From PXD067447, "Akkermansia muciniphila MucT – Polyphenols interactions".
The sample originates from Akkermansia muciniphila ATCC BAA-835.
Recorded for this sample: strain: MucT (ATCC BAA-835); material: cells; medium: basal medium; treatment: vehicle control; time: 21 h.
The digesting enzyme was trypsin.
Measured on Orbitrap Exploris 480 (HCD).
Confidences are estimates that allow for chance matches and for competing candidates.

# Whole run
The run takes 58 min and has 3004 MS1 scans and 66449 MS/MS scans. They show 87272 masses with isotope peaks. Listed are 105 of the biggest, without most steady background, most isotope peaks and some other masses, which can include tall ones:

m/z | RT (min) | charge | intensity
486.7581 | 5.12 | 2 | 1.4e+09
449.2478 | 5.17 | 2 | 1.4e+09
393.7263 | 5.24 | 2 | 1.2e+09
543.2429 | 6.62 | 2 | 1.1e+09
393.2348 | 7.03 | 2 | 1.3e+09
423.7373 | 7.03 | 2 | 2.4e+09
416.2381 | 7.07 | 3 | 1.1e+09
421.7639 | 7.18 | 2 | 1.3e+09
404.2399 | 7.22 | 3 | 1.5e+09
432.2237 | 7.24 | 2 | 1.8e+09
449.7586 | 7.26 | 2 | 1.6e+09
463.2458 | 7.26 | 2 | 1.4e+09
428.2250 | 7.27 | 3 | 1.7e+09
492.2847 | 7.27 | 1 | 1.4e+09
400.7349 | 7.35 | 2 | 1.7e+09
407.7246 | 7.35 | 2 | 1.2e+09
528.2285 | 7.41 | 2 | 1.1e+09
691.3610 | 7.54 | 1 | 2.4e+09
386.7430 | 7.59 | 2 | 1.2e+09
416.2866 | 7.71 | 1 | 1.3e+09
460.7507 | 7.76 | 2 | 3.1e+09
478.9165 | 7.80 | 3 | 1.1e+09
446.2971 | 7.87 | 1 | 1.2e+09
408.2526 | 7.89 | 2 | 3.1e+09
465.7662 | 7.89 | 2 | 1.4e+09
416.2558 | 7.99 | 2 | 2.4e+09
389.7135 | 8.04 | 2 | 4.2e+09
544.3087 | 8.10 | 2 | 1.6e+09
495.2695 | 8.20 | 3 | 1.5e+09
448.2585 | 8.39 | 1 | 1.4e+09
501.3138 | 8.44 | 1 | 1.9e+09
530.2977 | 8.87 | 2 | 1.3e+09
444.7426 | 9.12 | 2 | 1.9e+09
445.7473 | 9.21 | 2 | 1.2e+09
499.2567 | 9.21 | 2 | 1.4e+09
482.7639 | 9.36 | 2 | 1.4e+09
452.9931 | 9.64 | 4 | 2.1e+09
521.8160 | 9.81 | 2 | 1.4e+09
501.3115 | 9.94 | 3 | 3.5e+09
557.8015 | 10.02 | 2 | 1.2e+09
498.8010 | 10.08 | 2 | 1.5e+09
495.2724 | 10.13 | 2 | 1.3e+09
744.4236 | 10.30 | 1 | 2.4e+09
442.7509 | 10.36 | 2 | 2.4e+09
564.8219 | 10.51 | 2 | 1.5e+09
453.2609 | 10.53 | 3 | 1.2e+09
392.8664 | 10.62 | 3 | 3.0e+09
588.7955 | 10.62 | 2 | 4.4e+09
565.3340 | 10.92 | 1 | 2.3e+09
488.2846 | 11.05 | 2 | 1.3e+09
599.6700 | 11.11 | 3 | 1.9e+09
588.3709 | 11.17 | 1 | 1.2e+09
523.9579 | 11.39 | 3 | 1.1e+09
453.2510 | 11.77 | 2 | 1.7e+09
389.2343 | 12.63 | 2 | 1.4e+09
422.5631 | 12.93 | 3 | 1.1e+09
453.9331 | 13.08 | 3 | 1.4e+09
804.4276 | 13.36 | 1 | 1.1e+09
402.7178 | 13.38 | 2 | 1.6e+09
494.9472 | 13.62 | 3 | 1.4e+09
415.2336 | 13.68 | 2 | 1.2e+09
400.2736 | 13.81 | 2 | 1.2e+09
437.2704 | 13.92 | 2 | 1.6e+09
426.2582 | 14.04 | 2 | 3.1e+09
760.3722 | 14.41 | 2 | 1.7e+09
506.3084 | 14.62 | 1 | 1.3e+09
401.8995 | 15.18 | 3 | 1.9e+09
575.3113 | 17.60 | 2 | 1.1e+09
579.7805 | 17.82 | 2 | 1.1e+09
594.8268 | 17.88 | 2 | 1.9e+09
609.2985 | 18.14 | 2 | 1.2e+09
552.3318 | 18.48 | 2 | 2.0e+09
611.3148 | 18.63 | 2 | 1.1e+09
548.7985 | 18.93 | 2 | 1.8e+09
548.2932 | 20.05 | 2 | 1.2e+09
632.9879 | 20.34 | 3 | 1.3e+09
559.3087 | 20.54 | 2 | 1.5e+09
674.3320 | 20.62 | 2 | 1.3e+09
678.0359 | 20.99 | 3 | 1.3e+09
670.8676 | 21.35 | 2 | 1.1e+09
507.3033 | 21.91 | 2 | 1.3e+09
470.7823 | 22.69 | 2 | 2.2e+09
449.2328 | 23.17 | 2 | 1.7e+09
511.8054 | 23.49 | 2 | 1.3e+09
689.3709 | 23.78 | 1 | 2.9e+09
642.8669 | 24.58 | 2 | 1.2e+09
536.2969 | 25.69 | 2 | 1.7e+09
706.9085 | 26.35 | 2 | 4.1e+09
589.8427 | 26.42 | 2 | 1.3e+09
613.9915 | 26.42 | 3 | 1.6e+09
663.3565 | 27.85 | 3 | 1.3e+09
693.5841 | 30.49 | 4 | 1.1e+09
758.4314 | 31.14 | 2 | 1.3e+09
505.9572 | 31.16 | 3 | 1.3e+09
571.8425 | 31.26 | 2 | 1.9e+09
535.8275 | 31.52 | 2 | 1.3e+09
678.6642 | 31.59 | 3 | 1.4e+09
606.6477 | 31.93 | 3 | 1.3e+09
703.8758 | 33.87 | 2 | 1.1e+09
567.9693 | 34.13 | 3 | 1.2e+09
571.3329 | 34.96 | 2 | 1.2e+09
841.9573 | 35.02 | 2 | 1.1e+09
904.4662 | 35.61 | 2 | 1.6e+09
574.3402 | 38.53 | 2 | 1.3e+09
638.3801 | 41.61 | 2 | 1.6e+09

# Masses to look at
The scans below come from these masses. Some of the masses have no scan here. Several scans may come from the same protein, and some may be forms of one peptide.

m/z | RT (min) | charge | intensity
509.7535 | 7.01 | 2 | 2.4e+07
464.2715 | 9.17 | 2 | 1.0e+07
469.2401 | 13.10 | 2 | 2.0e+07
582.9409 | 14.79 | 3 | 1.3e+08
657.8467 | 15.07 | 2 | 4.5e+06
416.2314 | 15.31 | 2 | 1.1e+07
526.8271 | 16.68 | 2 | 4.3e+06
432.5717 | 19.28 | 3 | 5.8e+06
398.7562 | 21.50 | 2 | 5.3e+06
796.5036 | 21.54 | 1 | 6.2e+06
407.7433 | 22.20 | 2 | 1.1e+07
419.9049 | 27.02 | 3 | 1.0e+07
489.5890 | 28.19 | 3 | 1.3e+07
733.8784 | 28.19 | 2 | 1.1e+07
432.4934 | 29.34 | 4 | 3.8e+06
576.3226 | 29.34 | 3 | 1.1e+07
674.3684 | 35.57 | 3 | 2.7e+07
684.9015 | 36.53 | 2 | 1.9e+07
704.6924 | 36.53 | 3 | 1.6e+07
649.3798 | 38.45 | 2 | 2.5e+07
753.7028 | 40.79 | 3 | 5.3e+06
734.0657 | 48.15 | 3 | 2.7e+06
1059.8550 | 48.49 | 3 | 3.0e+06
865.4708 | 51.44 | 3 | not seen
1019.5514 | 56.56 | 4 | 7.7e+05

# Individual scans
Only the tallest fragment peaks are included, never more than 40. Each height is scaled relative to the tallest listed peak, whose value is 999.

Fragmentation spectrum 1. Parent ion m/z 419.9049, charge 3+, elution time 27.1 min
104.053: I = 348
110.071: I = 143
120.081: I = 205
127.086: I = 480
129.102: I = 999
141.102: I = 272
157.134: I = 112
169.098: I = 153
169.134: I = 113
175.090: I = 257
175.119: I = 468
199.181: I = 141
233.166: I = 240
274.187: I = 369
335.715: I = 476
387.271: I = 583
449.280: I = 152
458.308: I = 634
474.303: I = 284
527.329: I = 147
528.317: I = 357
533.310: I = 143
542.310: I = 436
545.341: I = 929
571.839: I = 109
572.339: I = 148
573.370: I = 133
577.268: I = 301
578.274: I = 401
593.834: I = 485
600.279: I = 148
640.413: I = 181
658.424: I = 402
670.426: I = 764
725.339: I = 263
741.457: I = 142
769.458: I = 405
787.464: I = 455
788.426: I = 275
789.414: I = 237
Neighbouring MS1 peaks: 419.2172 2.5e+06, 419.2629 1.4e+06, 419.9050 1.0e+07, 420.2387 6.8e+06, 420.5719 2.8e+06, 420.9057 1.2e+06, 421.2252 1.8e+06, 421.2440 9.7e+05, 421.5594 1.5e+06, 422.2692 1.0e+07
Peptide call: not identified

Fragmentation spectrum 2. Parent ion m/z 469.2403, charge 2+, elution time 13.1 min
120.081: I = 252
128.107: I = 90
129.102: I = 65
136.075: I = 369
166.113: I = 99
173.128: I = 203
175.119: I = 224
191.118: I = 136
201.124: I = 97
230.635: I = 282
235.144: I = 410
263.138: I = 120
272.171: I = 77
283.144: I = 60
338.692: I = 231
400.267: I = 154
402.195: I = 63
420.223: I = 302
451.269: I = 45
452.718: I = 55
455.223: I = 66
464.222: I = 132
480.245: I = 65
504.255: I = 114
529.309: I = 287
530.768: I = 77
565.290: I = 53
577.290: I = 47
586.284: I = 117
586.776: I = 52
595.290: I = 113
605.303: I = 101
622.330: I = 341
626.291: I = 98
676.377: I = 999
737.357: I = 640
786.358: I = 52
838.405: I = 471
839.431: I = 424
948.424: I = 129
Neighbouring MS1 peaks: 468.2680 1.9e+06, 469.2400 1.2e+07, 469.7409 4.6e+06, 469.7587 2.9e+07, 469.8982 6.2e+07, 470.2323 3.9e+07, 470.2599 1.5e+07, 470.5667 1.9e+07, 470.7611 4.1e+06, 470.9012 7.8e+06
Peptide call: VTDGNYIR
ID confidence: very strong
Lower-ranked matches: none
Matched peaks:
ion	m/z
imm. Y	136.075
a2	173.128
y1	175.119
b2	201.124
y3	451.269
y5-NH3	605.303
y5	622.330
y6	737.357
y7	838.405

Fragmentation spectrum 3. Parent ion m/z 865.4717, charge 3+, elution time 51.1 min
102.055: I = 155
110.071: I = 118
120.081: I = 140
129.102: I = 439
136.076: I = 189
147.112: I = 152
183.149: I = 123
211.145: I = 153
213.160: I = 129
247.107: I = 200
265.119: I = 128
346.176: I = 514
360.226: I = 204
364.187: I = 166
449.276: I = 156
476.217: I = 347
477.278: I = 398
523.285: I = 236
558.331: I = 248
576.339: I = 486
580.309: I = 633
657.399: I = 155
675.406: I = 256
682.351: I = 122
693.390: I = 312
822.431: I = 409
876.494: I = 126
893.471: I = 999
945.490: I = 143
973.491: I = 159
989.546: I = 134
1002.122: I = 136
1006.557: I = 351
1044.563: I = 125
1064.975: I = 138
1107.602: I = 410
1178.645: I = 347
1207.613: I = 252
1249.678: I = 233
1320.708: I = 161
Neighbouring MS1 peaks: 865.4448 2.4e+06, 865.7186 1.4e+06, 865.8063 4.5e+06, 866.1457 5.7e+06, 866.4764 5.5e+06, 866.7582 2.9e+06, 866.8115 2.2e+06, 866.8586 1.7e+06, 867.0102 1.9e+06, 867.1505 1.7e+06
Peptide call: AEPDGILIRNLGAAQYFRHSPLR
ID confidence: weak
Lower-ranked matches: none
Matched peaks:
ion	m/z
imm. E	102.055
imm. H	110.071
imm. F	120.081
imm. Y	136.076
y15^2	893.471
y17^2	1006.557
b12	1249.678
b13	1320.708
Probable second peptide in the scan: YTVLVVGSGLAGASAAATLAELGYNVK, 3+, precursor 865.81. Ions: y1 147.112, b2 265.119, y3 360.226, b3 364.187, y4 523.285, b5 576.339, y5 580.309, b6 675.406, y6 693.390, y7 822.431, y10 1107.602, y11 1178.645

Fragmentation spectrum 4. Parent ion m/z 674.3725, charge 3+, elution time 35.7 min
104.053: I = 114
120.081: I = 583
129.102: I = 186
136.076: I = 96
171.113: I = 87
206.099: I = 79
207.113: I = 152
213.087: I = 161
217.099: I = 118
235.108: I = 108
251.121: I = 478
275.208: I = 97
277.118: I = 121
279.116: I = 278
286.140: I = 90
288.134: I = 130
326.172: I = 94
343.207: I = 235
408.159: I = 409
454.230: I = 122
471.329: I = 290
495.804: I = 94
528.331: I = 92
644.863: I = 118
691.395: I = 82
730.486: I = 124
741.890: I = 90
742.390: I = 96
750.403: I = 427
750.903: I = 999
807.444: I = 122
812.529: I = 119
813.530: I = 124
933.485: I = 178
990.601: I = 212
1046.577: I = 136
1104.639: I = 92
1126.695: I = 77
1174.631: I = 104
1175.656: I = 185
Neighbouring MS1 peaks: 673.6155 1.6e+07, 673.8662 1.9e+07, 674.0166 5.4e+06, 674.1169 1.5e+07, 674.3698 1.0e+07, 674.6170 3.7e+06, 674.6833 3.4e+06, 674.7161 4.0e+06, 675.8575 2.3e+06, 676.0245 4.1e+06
Peptide call: IGDFSLNVANPYSAAILKK
ID confidence: strong
Lower-ranked matches: none
Matched peaks:
ion	m/z
imm. F	120.081
y1-H2O	129.102
imm. Y	136.076
b2	171.113
y2	275.208
b3	286.140
y9^2	495.804
y7	730.486
y9	990.601
y10	1104.639
Probable second peptide in the scan: MFEIPDIQLNQYGKPAR, 3+, precursor 674.02. Ions: b2 279.116, y3 343.207, b3 408.159, y8 933.485, y9 1046.577, y10 1174.631

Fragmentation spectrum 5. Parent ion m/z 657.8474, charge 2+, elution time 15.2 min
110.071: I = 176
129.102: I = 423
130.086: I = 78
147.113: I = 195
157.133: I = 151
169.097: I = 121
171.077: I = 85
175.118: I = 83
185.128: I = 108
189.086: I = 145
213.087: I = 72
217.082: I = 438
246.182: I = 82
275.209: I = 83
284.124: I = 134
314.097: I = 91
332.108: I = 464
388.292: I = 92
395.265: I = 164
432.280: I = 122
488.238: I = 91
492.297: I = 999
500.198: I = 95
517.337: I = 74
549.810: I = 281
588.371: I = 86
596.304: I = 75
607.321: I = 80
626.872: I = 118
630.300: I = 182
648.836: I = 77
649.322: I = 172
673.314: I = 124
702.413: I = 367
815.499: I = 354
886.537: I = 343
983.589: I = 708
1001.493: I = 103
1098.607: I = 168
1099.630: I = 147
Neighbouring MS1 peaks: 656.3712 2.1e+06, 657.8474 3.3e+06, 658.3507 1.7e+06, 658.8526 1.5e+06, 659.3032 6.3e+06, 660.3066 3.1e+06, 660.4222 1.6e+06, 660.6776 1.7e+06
Peptide call: TDDPALNAELKK
ID confidence: very strong
Lower-ranked matches: none
Matched peaks:
ion	m/z
y1-H2O	129.102
y1-NH3	130.086
y1	147.113
int. AL-CO	157.133
int. PA	169.097
int. AL	185.128
a2	189.086
int. DP	213.087
b2	217.082
y2	275.209
int. DPA	284.124
b3-H2O	314.097
b3	332.108
y3	388.292
y9^2	492.297
b5	500.198
y4	517.337
y10^2	549.810
y5	588.371
int. PALNAE	596.304
y11^2	607.321
parent-H2O^2	648.836
y6	702.413
y7	815.499
y8	886.537
y9	983.589
y10	1098.607

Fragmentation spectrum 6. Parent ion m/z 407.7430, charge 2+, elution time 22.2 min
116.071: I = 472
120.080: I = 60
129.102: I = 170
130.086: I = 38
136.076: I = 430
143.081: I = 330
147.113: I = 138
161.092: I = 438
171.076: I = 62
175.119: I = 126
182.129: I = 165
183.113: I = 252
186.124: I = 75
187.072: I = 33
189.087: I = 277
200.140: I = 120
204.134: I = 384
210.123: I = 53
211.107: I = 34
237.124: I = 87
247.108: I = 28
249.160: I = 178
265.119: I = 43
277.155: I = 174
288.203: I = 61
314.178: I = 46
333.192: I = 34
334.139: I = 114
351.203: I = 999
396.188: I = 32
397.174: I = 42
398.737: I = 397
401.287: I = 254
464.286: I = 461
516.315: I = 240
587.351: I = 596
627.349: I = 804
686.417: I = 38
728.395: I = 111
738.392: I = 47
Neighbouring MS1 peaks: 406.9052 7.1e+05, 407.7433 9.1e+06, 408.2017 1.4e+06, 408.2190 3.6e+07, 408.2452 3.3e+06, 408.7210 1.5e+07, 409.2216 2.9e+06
Peptide call: QVADLLR
ID confidence: very strong
Lower-ranked matches: none
Matched peaks:
ion	m/z
y1	175.119
a2	200.140
b2-H2O	210.123
b2-NH3	211.107
y2	288.203
b4-H2O	396.188
b4-NH3	397.174
parent-H2O^2	398.737
y3	401.287
y4	516.315
y5	587.351
y6	686.417
Probable second peptide in the scan: STYIFGK, 2+, precursor 408.22. Ions: y1 147.113, b2 189.087, y2 204.134, y3 351.203, y4 464.286, y5 627.349, y6 728.395

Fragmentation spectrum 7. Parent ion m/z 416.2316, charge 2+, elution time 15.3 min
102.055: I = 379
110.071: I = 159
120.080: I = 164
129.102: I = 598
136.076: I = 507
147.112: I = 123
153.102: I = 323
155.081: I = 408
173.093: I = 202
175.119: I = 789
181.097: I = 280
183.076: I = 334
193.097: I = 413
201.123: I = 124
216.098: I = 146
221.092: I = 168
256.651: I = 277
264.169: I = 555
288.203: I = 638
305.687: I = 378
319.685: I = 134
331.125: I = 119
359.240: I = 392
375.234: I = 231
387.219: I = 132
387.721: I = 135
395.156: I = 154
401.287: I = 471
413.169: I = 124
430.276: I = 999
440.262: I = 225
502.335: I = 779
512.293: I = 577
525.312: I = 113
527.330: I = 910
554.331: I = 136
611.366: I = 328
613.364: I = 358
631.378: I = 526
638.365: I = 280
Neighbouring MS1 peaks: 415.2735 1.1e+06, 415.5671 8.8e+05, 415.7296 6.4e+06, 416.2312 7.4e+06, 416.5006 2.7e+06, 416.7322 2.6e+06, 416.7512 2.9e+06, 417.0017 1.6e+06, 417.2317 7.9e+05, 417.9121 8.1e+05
Peptide call: EAETLIR
ID confidence: very strong
Lower-ranked matches: none
Matched peaks:
ion	m/z
a1	102.055
a2	173.093
y1	175.119
b2-H2O	183.076
y2	288.203
y3	401.287
b4-H2O	413.169
y4	502.335
y5-H2O	613.364
y5	631.378

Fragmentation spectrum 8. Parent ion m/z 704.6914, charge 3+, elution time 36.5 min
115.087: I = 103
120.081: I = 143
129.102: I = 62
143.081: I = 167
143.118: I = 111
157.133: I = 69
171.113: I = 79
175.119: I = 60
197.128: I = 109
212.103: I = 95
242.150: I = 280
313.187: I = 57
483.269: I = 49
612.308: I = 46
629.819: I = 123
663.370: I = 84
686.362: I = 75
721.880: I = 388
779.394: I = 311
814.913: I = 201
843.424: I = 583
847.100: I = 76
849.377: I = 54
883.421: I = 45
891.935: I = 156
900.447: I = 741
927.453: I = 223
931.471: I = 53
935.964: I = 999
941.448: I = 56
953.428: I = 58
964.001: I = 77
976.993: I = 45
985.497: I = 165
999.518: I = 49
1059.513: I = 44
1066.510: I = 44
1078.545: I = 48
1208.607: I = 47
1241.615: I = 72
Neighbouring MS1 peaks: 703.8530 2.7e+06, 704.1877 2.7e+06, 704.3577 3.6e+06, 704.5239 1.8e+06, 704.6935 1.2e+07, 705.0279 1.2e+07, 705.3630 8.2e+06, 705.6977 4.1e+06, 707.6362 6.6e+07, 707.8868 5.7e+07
Peptide call: AAVANGADAIYFGLDRFNAR
ID confidence: very strong
Lower-ranked matches: none
Matched peaks:
ion	m/z
a2	115.087
imm. F	120.081
b2	143.081
int. AV-CO	143.118
int. AV	171.113
y1	175.119
b3	242.150
b4	313.187
y10^2	629.819
y5	663.370
y11^2	686.362
y12^2	721.880
y13^2	779.394
y14^2	814.913
y15^2	843.424
y16-NH3^2	891.935
y16^2	900.447
y17-NH3^2	927.453
y8-NH3	931.471
y17^2	935.964
y18-NH3^2	976.993
y18^2	985.497
y9-NH3	1078.545
y10-NH3	1241.615

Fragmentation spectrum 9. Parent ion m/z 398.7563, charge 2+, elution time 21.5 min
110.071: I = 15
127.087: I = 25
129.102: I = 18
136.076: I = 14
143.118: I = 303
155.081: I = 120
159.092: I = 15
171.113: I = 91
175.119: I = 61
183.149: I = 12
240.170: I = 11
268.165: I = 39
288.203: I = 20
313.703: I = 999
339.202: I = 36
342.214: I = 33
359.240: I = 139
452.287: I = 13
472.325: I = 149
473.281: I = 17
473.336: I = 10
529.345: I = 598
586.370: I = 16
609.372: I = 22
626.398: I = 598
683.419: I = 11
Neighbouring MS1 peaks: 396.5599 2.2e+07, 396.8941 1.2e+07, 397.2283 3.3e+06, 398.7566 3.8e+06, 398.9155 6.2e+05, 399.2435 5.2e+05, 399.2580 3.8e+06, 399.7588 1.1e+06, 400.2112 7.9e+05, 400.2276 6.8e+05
Peptide call: AVPGIAIR
ID confidence: strong
Lower-ranked matches: none
Matched peaks:
ion	m/z
int. PG-CO	127.087
a2	143.118
int. PG	155.081
b2	171.113
y1	175.119
a3	240.170
b3	268.165
y2	288.203
y6^2	313.703
int. PGIA	339.202
y3-NH3	342.214
y3	359.240
int. PGIAI	452.287
y4	472.325
y5	529.345
y6-NH3	609.372
y6	626.398

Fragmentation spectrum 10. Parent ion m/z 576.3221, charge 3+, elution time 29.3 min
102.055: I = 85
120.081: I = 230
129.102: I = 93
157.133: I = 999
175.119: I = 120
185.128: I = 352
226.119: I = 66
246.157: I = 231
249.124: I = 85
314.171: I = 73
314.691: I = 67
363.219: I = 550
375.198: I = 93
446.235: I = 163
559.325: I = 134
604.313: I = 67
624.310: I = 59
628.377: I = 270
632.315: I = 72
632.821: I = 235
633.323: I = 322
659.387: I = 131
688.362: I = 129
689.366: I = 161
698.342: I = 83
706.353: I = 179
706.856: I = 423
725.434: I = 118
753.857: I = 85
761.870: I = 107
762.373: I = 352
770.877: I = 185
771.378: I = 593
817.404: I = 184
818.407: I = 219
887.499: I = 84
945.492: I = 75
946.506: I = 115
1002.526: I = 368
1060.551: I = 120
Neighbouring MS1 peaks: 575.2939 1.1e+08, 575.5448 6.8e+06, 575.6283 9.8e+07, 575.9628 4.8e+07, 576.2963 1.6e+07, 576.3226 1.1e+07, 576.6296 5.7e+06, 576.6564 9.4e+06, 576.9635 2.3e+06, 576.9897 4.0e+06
Peptide call: FRLELLDDPPEKVR
ID confidence: strong
Lower-ranked matches: none
Matched peaks:
ion	m/z
imm. E	102.055
imm. F	120.081
y1	175.119
y5^2	314.691
y6^2	363.219
y5	628.377
b5	659.387
y6	725.434
b7	887.499
b8	1002.526
Probable second peptide in the scan: AIEFGFNKEELAEAR, 3+, precursor 575.29. Ions: b2 185.128, y2 246.157, b3 314.171, y3 375.198, y4 446.235, y6 688.362, y7 817.404

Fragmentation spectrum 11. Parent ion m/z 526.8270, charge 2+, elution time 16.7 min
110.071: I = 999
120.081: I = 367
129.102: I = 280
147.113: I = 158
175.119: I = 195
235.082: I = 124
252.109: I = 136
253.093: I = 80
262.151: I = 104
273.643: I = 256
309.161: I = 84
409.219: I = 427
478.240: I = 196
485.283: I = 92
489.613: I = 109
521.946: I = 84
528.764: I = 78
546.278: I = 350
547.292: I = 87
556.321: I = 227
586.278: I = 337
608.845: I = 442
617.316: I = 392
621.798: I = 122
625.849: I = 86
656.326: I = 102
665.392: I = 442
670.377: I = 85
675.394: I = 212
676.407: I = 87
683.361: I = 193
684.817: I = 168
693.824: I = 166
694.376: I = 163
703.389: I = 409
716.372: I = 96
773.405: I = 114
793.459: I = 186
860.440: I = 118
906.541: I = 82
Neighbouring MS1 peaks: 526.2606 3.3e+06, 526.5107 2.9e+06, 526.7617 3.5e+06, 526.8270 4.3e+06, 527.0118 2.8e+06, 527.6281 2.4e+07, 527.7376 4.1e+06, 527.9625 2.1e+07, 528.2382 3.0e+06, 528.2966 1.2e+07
Peptide call: RPLTPEVLK
ID confidence: strong
Lower-ranked matches: none
Matched peaks:
ion	m/z
y1-H2O	129.102
y1	147.113
b6	694.376
b7	793.459
b8	906.541
Probable second peptide in the scan: TRQVAFHDTDASGVAHFSR, 4+, precursor 526.26. Ions: y1 175.119, y2 262.151, y3 409.219, b4 485.283, y4 546.278, b5 556.321, y5 617.316, b6 703.389, y7 773.405, y8 860.440

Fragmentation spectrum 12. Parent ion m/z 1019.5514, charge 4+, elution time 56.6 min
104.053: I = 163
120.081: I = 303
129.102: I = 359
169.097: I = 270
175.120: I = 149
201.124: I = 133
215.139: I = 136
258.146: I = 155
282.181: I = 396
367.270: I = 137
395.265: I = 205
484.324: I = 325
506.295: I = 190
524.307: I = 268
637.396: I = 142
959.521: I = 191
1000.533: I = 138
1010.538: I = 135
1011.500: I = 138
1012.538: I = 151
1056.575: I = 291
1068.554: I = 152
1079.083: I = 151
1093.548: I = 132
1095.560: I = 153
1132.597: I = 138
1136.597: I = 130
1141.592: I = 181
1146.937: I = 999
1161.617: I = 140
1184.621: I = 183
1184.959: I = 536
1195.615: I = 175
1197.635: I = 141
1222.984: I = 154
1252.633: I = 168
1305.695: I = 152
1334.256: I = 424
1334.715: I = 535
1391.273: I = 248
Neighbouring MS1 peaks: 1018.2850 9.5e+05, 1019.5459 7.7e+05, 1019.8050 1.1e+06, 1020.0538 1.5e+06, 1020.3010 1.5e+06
Peptide call: ELPALLPEVDAFIGPDQITKLPEIITQVMDRTIQDR
ID confidence: weak
Lower-ranked matches: none
Matched peaks:
ion	m/z
imm. M	104.053
imm. F	120.081
y1	175.120
a2	215.139
int. LPA	282.181
int. LPAL	395.265
b5-H2O	506.295
b5	524.307
b6	637.396
y18^2	1079.083
y30^3	1146.937
y31^3	1184.621
y31^3 13C	1184.959
y22^2	1305.695

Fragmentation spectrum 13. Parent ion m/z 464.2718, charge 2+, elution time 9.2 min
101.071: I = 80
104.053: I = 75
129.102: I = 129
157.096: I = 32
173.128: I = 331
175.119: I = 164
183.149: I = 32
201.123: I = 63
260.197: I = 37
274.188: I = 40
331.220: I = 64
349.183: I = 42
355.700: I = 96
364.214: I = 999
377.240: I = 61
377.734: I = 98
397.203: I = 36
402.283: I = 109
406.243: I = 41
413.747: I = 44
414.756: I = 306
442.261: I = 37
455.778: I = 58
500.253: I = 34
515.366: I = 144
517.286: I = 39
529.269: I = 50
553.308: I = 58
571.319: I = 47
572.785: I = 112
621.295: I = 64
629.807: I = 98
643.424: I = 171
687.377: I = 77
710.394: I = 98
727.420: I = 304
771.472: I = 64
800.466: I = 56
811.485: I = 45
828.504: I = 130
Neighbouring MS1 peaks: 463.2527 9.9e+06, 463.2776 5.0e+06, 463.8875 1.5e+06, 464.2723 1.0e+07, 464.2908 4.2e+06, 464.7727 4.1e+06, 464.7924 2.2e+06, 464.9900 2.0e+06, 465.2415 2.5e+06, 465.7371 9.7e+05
Peptide call: TVPLGERR
ID confidence: very strong
Lower-ranked matches: none
Matched peaks:
ion	m/z
a2	173.128
y1	175.119
b2	201.123
y2	331.220
y6-NH3^2	355.700
y6^2	364.214
y7^2	413.747
y4-NH3	500.253
y4	517.286
int. PLGER	553.308
y6-NH3	710.394
y6	727.420
Probable second peptide in the scan: VGQQIKVR, 2+, precursor 464.29. Ions: b2 157.096, y2 274.188, y3 402.283, y4 515.366, y5 643.424, y7 828.504

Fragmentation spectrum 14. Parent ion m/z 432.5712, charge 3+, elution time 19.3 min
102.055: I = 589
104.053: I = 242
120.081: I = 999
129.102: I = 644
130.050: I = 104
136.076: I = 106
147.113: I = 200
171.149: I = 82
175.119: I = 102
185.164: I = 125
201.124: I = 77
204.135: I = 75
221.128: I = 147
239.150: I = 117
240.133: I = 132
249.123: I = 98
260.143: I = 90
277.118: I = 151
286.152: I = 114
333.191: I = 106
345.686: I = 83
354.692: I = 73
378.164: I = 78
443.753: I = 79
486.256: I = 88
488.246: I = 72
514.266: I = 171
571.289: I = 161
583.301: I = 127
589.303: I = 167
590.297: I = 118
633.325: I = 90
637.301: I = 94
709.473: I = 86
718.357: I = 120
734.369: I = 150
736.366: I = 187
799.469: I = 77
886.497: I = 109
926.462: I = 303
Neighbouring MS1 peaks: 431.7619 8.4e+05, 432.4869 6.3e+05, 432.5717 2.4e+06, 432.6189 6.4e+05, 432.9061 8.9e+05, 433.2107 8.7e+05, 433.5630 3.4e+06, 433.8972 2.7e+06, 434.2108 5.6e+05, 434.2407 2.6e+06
Peptide call: IQKPSEVGYFK
ID confidence: strong
Lower-ranked matches: none
Matched peaks:
ion	m/z
imm. E	102.055
imm. F	120.081
y1-H2O	129.102
imm. Y	136.076
y1	147.113
y4-NH3^2	249.123
b6-H2O^2	333.191
y4	514.266
y10-NH3^2	583.301
y8	926.462

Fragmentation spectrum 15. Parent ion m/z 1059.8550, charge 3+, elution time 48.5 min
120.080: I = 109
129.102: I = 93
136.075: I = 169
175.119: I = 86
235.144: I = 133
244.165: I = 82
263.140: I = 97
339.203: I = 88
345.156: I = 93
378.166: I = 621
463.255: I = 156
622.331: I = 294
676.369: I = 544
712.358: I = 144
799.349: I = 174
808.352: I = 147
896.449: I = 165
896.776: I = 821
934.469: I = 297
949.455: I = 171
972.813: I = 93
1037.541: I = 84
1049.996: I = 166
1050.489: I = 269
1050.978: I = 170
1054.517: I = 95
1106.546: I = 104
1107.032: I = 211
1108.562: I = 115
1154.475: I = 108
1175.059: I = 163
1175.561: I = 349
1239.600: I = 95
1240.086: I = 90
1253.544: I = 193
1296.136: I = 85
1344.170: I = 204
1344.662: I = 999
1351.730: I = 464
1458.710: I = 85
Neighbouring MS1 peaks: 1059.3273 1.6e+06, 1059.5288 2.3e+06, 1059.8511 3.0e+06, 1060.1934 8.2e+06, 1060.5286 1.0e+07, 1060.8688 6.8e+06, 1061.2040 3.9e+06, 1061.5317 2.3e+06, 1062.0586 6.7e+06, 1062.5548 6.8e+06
Peptide call: YVDIPLQHISDNMLDAMQRVTDGNYIR
ID confidence: strong
Lower-ranked matches: none
Matched peaks:
ion	m/z
imm. Y	136.075
y1	175.119
a2	235.144
b2	263.140
int. PLQ	339.203
b3	378.166
y5	622.331
y12^2	712.358
y18^2	1049.996
y18^2 13C	1050.489
y19^2	1106.546
y20^2	1175.059
y20^2 13C	1175.561
y23^2	1344.170

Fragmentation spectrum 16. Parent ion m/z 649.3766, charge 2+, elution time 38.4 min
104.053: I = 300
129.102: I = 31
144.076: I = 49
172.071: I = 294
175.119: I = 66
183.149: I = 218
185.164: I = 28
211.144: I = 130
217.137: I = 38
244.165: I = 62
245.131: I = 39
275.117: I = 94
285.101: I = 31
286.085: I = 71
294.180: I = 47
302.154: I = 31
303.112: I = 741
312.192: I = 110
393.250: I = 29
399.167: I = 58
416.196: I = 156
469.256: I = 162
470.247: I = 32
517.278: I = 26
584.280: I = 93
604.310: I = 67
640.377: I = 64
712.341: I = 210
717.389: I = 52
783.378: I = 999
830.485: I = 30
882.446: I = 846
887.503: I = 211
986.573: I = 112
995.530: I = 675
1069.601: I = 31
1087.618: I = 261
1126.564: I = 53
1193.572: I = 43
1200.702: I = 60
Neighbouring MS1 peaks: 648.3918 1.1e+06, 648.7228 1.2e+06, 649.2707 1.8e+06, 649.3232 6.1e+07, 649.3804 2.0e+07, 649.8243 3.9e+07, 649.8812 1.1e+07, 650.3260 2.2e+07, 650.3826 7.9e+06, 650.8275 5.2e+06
Peptide call: PLTVGLISLGCPK
ID confidence: strong
Lower-ranked matches: none
Matched peaks:
ion	m/z
y1-H2O	129.102
a2	183.149
b2	211.144
y2	244.165
b3-H2O	294.180
b3	312.192
b4-H2O	393.250
y5	517.278
y6	604.310
parent-H2O^2	640.377
y8	830.485
y9	887.503
y10	986.573
y11-H2O	1069.601
y11	1087.618
y12	1200.702
Probable second peptide in the scan: NGMLVAQDFFR, 2+, precursor 649.32. Ions: b2 172.071, y1 175.119, b3 303.112, b4 416.196, y3 469.256, y4 584.280, y5 712.341, y6 783.378, y7 882.446, y8 995.530, y9 1126.564

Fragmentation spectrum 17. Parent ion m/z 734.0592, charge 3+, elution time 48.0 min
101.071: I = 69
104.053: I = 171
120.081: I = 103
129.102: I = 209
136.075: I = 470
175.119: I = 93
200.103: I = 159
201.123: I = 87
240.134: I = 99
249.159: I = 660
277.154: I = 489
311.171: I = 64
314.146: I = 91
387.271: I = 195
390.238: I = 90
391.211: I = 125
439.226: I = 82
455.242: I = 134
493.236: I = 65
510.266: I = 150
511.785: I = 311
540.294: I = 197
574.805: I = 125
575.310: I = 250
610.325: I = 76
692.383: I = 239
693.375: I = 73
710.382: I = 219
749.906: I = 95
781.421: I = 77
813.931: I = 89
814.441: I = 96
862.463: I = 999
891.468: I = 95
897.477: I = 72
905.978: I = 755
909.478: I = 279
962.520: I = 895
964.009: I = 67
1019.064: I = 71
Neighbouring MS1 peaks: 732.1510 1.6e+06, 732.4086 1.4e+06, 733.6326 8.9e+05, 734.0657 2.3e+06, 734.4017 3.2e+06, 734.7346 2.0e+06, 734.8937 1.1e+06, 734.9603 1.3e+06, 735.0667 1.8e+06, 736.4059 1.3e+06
Peptide call: YLLSPQDLCALDRIPDLVR
ID confidence: moderate
Lower-ranked matches: YLLSPQDLCAIDRIPDLVR (very weak)
The sequence fits with Ile and with Leu.
Matched peaks (best match):
ion	m/z
imm. Q	101.071
imm. Y	136.075
y1	175.119
int. LS	201.123
a2	249.159
b2	277.154
y3	387.271
b3	390.238
y13^2	749.906
y14^2	813.931
y15^2	862.463
y16^2	905.978
y17^2	962.520
b17^2	964.009
y18^2	1019.064

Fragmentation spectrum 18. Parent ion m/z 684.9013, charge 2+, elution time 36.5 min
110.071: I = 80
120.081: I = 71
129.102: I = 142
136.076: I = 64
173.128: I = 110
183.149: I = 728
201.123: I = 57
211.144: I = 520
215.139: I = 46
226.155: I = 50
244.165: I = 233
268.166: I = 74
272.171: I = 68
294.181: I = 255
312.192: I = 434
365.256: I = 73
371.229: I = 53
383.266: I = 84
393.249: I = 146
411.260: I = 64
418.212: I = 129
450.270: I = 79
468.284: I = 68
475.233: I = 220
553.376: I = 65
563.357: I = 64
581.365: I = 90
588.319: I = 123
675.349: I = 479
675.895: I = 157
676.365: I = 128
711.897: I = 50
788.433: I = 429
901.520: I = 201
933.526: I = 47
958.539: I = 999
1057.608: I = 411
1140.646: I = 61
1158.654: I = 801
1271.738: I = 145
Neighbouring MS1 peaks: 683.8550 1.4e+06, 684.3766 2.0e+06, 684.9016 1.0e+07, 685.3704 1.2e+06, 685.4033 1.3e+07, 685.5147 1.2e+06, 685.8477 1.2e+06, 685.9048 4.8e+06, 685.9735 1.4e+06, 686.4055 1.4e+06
Compared with scan 16, this peptide measures about 71.05 Da heavier. The peaks in common include that scan's b2, b3 and y2. Shifted by that mass: scan 16's y5 to 588.319, y6 to 675.349, y8 to 901.520, y9 to 958.539, y10 to 1057.608.
Peptide call: PLTVGLISLGC[Propionamide]PK
ID confidence: strong
Lower-ranked matches: none
Matched peaks:
ion	m/z
y1-H2O	129.102
int. TV-CO	173.128
a2	183.149
int. TV	201.123
b2	211.144
int. LT	215.139
y2-H2O	226.155
y2	244.165
b3-H2O	294.181
b3	312.192
int. LTVG	371.229
a4	383.266
b4-H2O	393.249
b4	411.260
y3	418.212
b5-H2O	450.270
b5	468.284
y4	475.233
b6-H2O	563.357
b6	581.365
y5	588.319
y6	675.349
parent-H2O^2	675.895
y7	788.433
y8	901.520
y9	958.539
y10	1057.608
y11-H2O	1140.646
y11	1158.654
y12	1271.738

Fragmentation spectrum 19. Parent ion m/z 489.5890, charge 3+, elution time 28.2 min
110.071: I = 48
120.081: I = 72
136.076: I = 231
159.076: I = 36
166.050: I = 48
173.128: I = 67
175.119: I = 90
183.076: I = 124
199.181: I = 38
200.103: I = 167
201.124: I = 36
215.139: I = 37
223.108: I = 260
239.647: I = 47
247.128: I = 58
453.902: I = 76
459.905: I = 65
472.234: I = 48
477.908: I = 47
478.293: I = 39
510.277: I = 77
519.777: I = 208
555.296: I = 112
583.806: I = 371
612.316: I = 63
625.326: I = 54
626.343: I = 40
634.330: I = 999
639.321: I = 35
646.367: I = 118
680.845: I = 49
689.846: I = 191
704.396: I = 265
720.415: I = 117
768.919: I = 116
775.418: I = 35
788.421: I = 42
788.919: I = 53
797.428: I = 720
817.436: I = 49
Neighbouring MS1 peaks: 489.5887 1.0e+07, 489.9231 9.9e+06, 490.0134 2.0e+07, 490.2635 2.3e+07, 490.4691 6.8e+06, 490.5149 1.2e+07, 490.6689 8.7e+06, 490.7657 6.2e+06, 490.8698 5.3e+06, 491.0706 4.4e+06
Peptide call: AQTGAGFLQDFRR
ID confidence: very strong
Lower-ranked matches: none
Matched peaks:
ion	m/z
imm. F	120.081
int. TG	159.076
y1	175.119
b2-NH3	183.076
b2	200.103
y3^2	239.647
y3	478.293
y8^2	519.777
y9^2	555.296
y10^2	583.806
y11-H2O^2	625.326
y11^2	634.330
y12-NH3^2	689.846
y6-NH3	817.436

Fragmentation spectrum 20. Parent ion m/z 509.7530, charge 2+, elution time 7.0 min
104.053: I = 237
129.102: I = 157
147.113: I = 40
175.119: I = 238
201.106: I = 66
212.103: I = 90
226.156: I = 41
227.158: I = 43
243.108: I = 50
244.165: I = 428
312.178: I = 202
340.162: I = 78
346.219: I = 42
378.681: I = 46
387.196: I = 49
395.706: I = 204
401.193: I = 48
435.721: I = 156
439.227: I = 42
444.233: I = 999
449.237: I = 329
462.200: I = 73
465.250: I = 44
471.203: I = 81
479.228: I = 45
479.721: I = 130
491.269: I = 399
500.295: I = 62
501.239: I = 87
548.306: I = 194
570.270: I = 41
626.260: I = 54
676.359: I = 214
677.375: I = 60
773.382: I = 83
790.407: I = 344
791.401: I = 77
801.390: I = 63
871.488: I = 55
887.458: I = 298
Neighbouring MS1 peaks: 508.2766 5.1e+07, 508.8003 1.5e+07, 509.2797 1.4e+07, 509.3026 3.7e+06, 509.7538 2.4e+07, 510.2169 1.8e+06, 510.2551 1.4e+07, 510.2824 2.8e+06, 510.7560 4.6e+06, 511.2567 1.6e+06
Peptide call: MPNQVHHR
ID confidence: very strong
Lower-ranked matches: none
Matched peaks:
ion	m/z
imm. M	104.053
y1	175.119
a2	201.106
int. PN	212.103
int. NQ	243.108
y2	312.178
int. PNQ	340.162
y6-NH3^2	387.196
y6^2	395.706
y7-NH3^2	435.721
int. PNQV	439.227
y7^2	444.233
y3	449.237
b4	471.203
parent-NH3^2	501.239
y4	548.306
b5	570.270
y5	676.359
y6-NH3	773.382
y6	790.407
y7	887.458

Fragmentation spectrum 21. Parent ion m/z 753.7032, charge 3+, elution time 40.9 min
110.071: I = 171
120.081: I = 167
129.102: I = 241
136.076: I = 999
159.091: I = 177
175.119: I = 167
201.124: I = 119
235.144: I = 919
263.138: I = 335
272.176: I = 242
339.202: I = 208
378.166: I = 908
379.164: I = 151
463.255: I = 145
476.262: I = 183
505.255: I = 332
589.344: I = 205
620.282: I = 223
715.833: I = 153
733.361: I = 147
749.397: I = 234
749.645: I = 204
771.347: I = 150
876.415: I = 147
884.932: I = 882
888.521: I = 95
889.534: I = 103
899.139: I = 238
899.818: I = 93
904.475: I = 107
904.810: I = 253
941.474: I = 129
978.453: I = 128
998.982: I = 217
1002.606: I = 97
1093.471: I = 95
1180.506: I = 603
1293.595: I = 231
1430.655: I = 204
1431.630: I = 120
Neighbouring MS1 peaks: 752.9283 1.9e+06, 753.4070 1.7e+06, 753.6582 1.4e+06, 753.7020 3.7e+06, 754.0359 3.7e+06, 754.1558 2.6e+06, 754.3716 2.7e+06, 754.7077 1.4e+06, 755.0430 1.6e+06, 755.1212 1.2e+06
Compared with scan 15, the neutral mass is about 918.46 Da lighter. Shared peaks include scan 15's b2, b3 and y1. Moved by the same mass, divided by the ion's charge: that scan's y20^2 to 715.833 (y12^2 here), y23^2 to 884.932 (y15^2 here).
Peptide call: YVDIPLQHISDNMLDAMQR
ID confidence: very strong
Lower-ranked matches: none
Matched peaks:
ion	m/z
imm. H	110.071
imm. Y	136.076
y1	175.119
int. IS	201.124
a2	235.144
b2	263.138
int. PLQ	339.202
b3	378.166
int. PLQH	476.262
y4	505.255
int. PLQHI	589.344
y5	620.282
y12^2	715.833
y6	733.361
y13-NH3^2	771.347
y15-NH3^2	876.415
y15^2	884.932
y16^2	941.474
y8	978.453
y17^2	998.982
y9	1093.471
y10	1180.506
y11	1293.595
y12	1430.655

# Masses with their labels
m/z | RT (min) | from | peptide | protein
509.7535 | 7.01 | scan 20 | MPNQVHHR | rimO
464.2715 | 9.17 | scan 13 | TVPLGERR | Peptidase U32 (B2UQL4)
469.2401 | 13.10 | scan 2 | VTDGNYIR | rimO
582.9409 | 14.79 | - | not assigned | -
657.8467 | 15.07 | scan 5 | TDDPALNAELKK | Peptidase U32 (B2UQL4)
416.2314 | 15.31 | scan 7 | EAETLIR | rimO
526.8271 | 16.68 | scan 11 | RPLTPEVLK | Peptidase U32 (B2UQL4)
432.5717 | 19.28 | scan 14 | IQKPSEVGYFK | Peptidase U32 (B2UQL4)
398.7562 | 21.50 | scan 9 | AVPGIAIR | rimO
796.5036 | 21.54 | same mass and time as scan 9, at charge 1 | AVPGIAIR | rimO
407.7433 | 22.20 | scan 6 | QVADLLR | Peptidase U32 (B2UQL4)
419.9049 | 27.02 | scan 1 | not assigned | -
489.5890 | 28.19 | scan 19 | AQTGAGFLQDFRR | Peptidase U32 (B2UQL4)
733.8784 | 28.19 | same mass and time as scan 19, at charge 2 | AQTGAGFLQDFRR | Peptidase U32 (B2UQL4)
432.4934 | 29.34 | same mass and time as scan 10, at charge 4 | FRLELLDDPPEKVR | Peptidase U32 (B2UQL4)
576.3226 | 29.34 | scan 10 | FRLELLDDPPEKVR | Peptidase U32 (B2UQL4)
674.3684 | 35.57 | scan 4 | IGDFSLNVANPYSAAILKK | Peptidase U32 (B2UQL4)
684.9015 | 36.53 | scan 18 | PLTVGLISLGC[Propionamide]PK | rimO
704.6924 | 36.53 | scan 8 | AAVANGADAIYFGLDRFNAR | Peptidase U32 (B2UQL4)
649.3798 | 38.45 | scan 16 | PLTVGLISLGCPK | rimO
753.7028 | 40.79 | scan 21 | YVDIPLQHISDNMLDAMQR | rimO
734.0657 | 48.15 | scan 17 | YLLSPQDLCALDRIPDLVR (I or L uncertain) | Peptidase U32 (B2UQL4)
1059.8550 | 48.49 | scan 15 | YVDIPLQHISDNMLDAMQRVTDGNYIR | rimO
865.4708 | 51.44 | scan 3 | AEPDGILIRNLGAAQYFRHSPLR (uncertain) | a variant or close relative of Peptidase U32 (B2UQL4), if the peptide is right
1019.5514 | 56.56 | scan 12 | ELPALLPEVDAFIGPDQITKLPEIITQVMDRTIQDR (uncertain) | rimO, if the peptide is right

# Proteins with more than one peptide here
- Scans 2, 7, 9, 15, 16, 18, 20 and 21: 7 peptides of Ribosomal protein uS12 methylthiotransferase RimO (rimO, B2ULZ9). These scans cover residues 2-14, 189-195, 278-304, 313-320 and 366-373 of its 452 residues. Scan 12 may belong here too.
- Scans 4, 5, 6, 8, 10, 11, 13, 14, 17 and 19: 10 peptides of Peptidase U32 (Amuc_0917, B2UQL4). These scans cover residues 32-51, 228-254, 412-423, 470-478, 611-621, 650-668, 685-691, 765-777 and 783-796 of its 835 residues. Scan 3 may belong here too.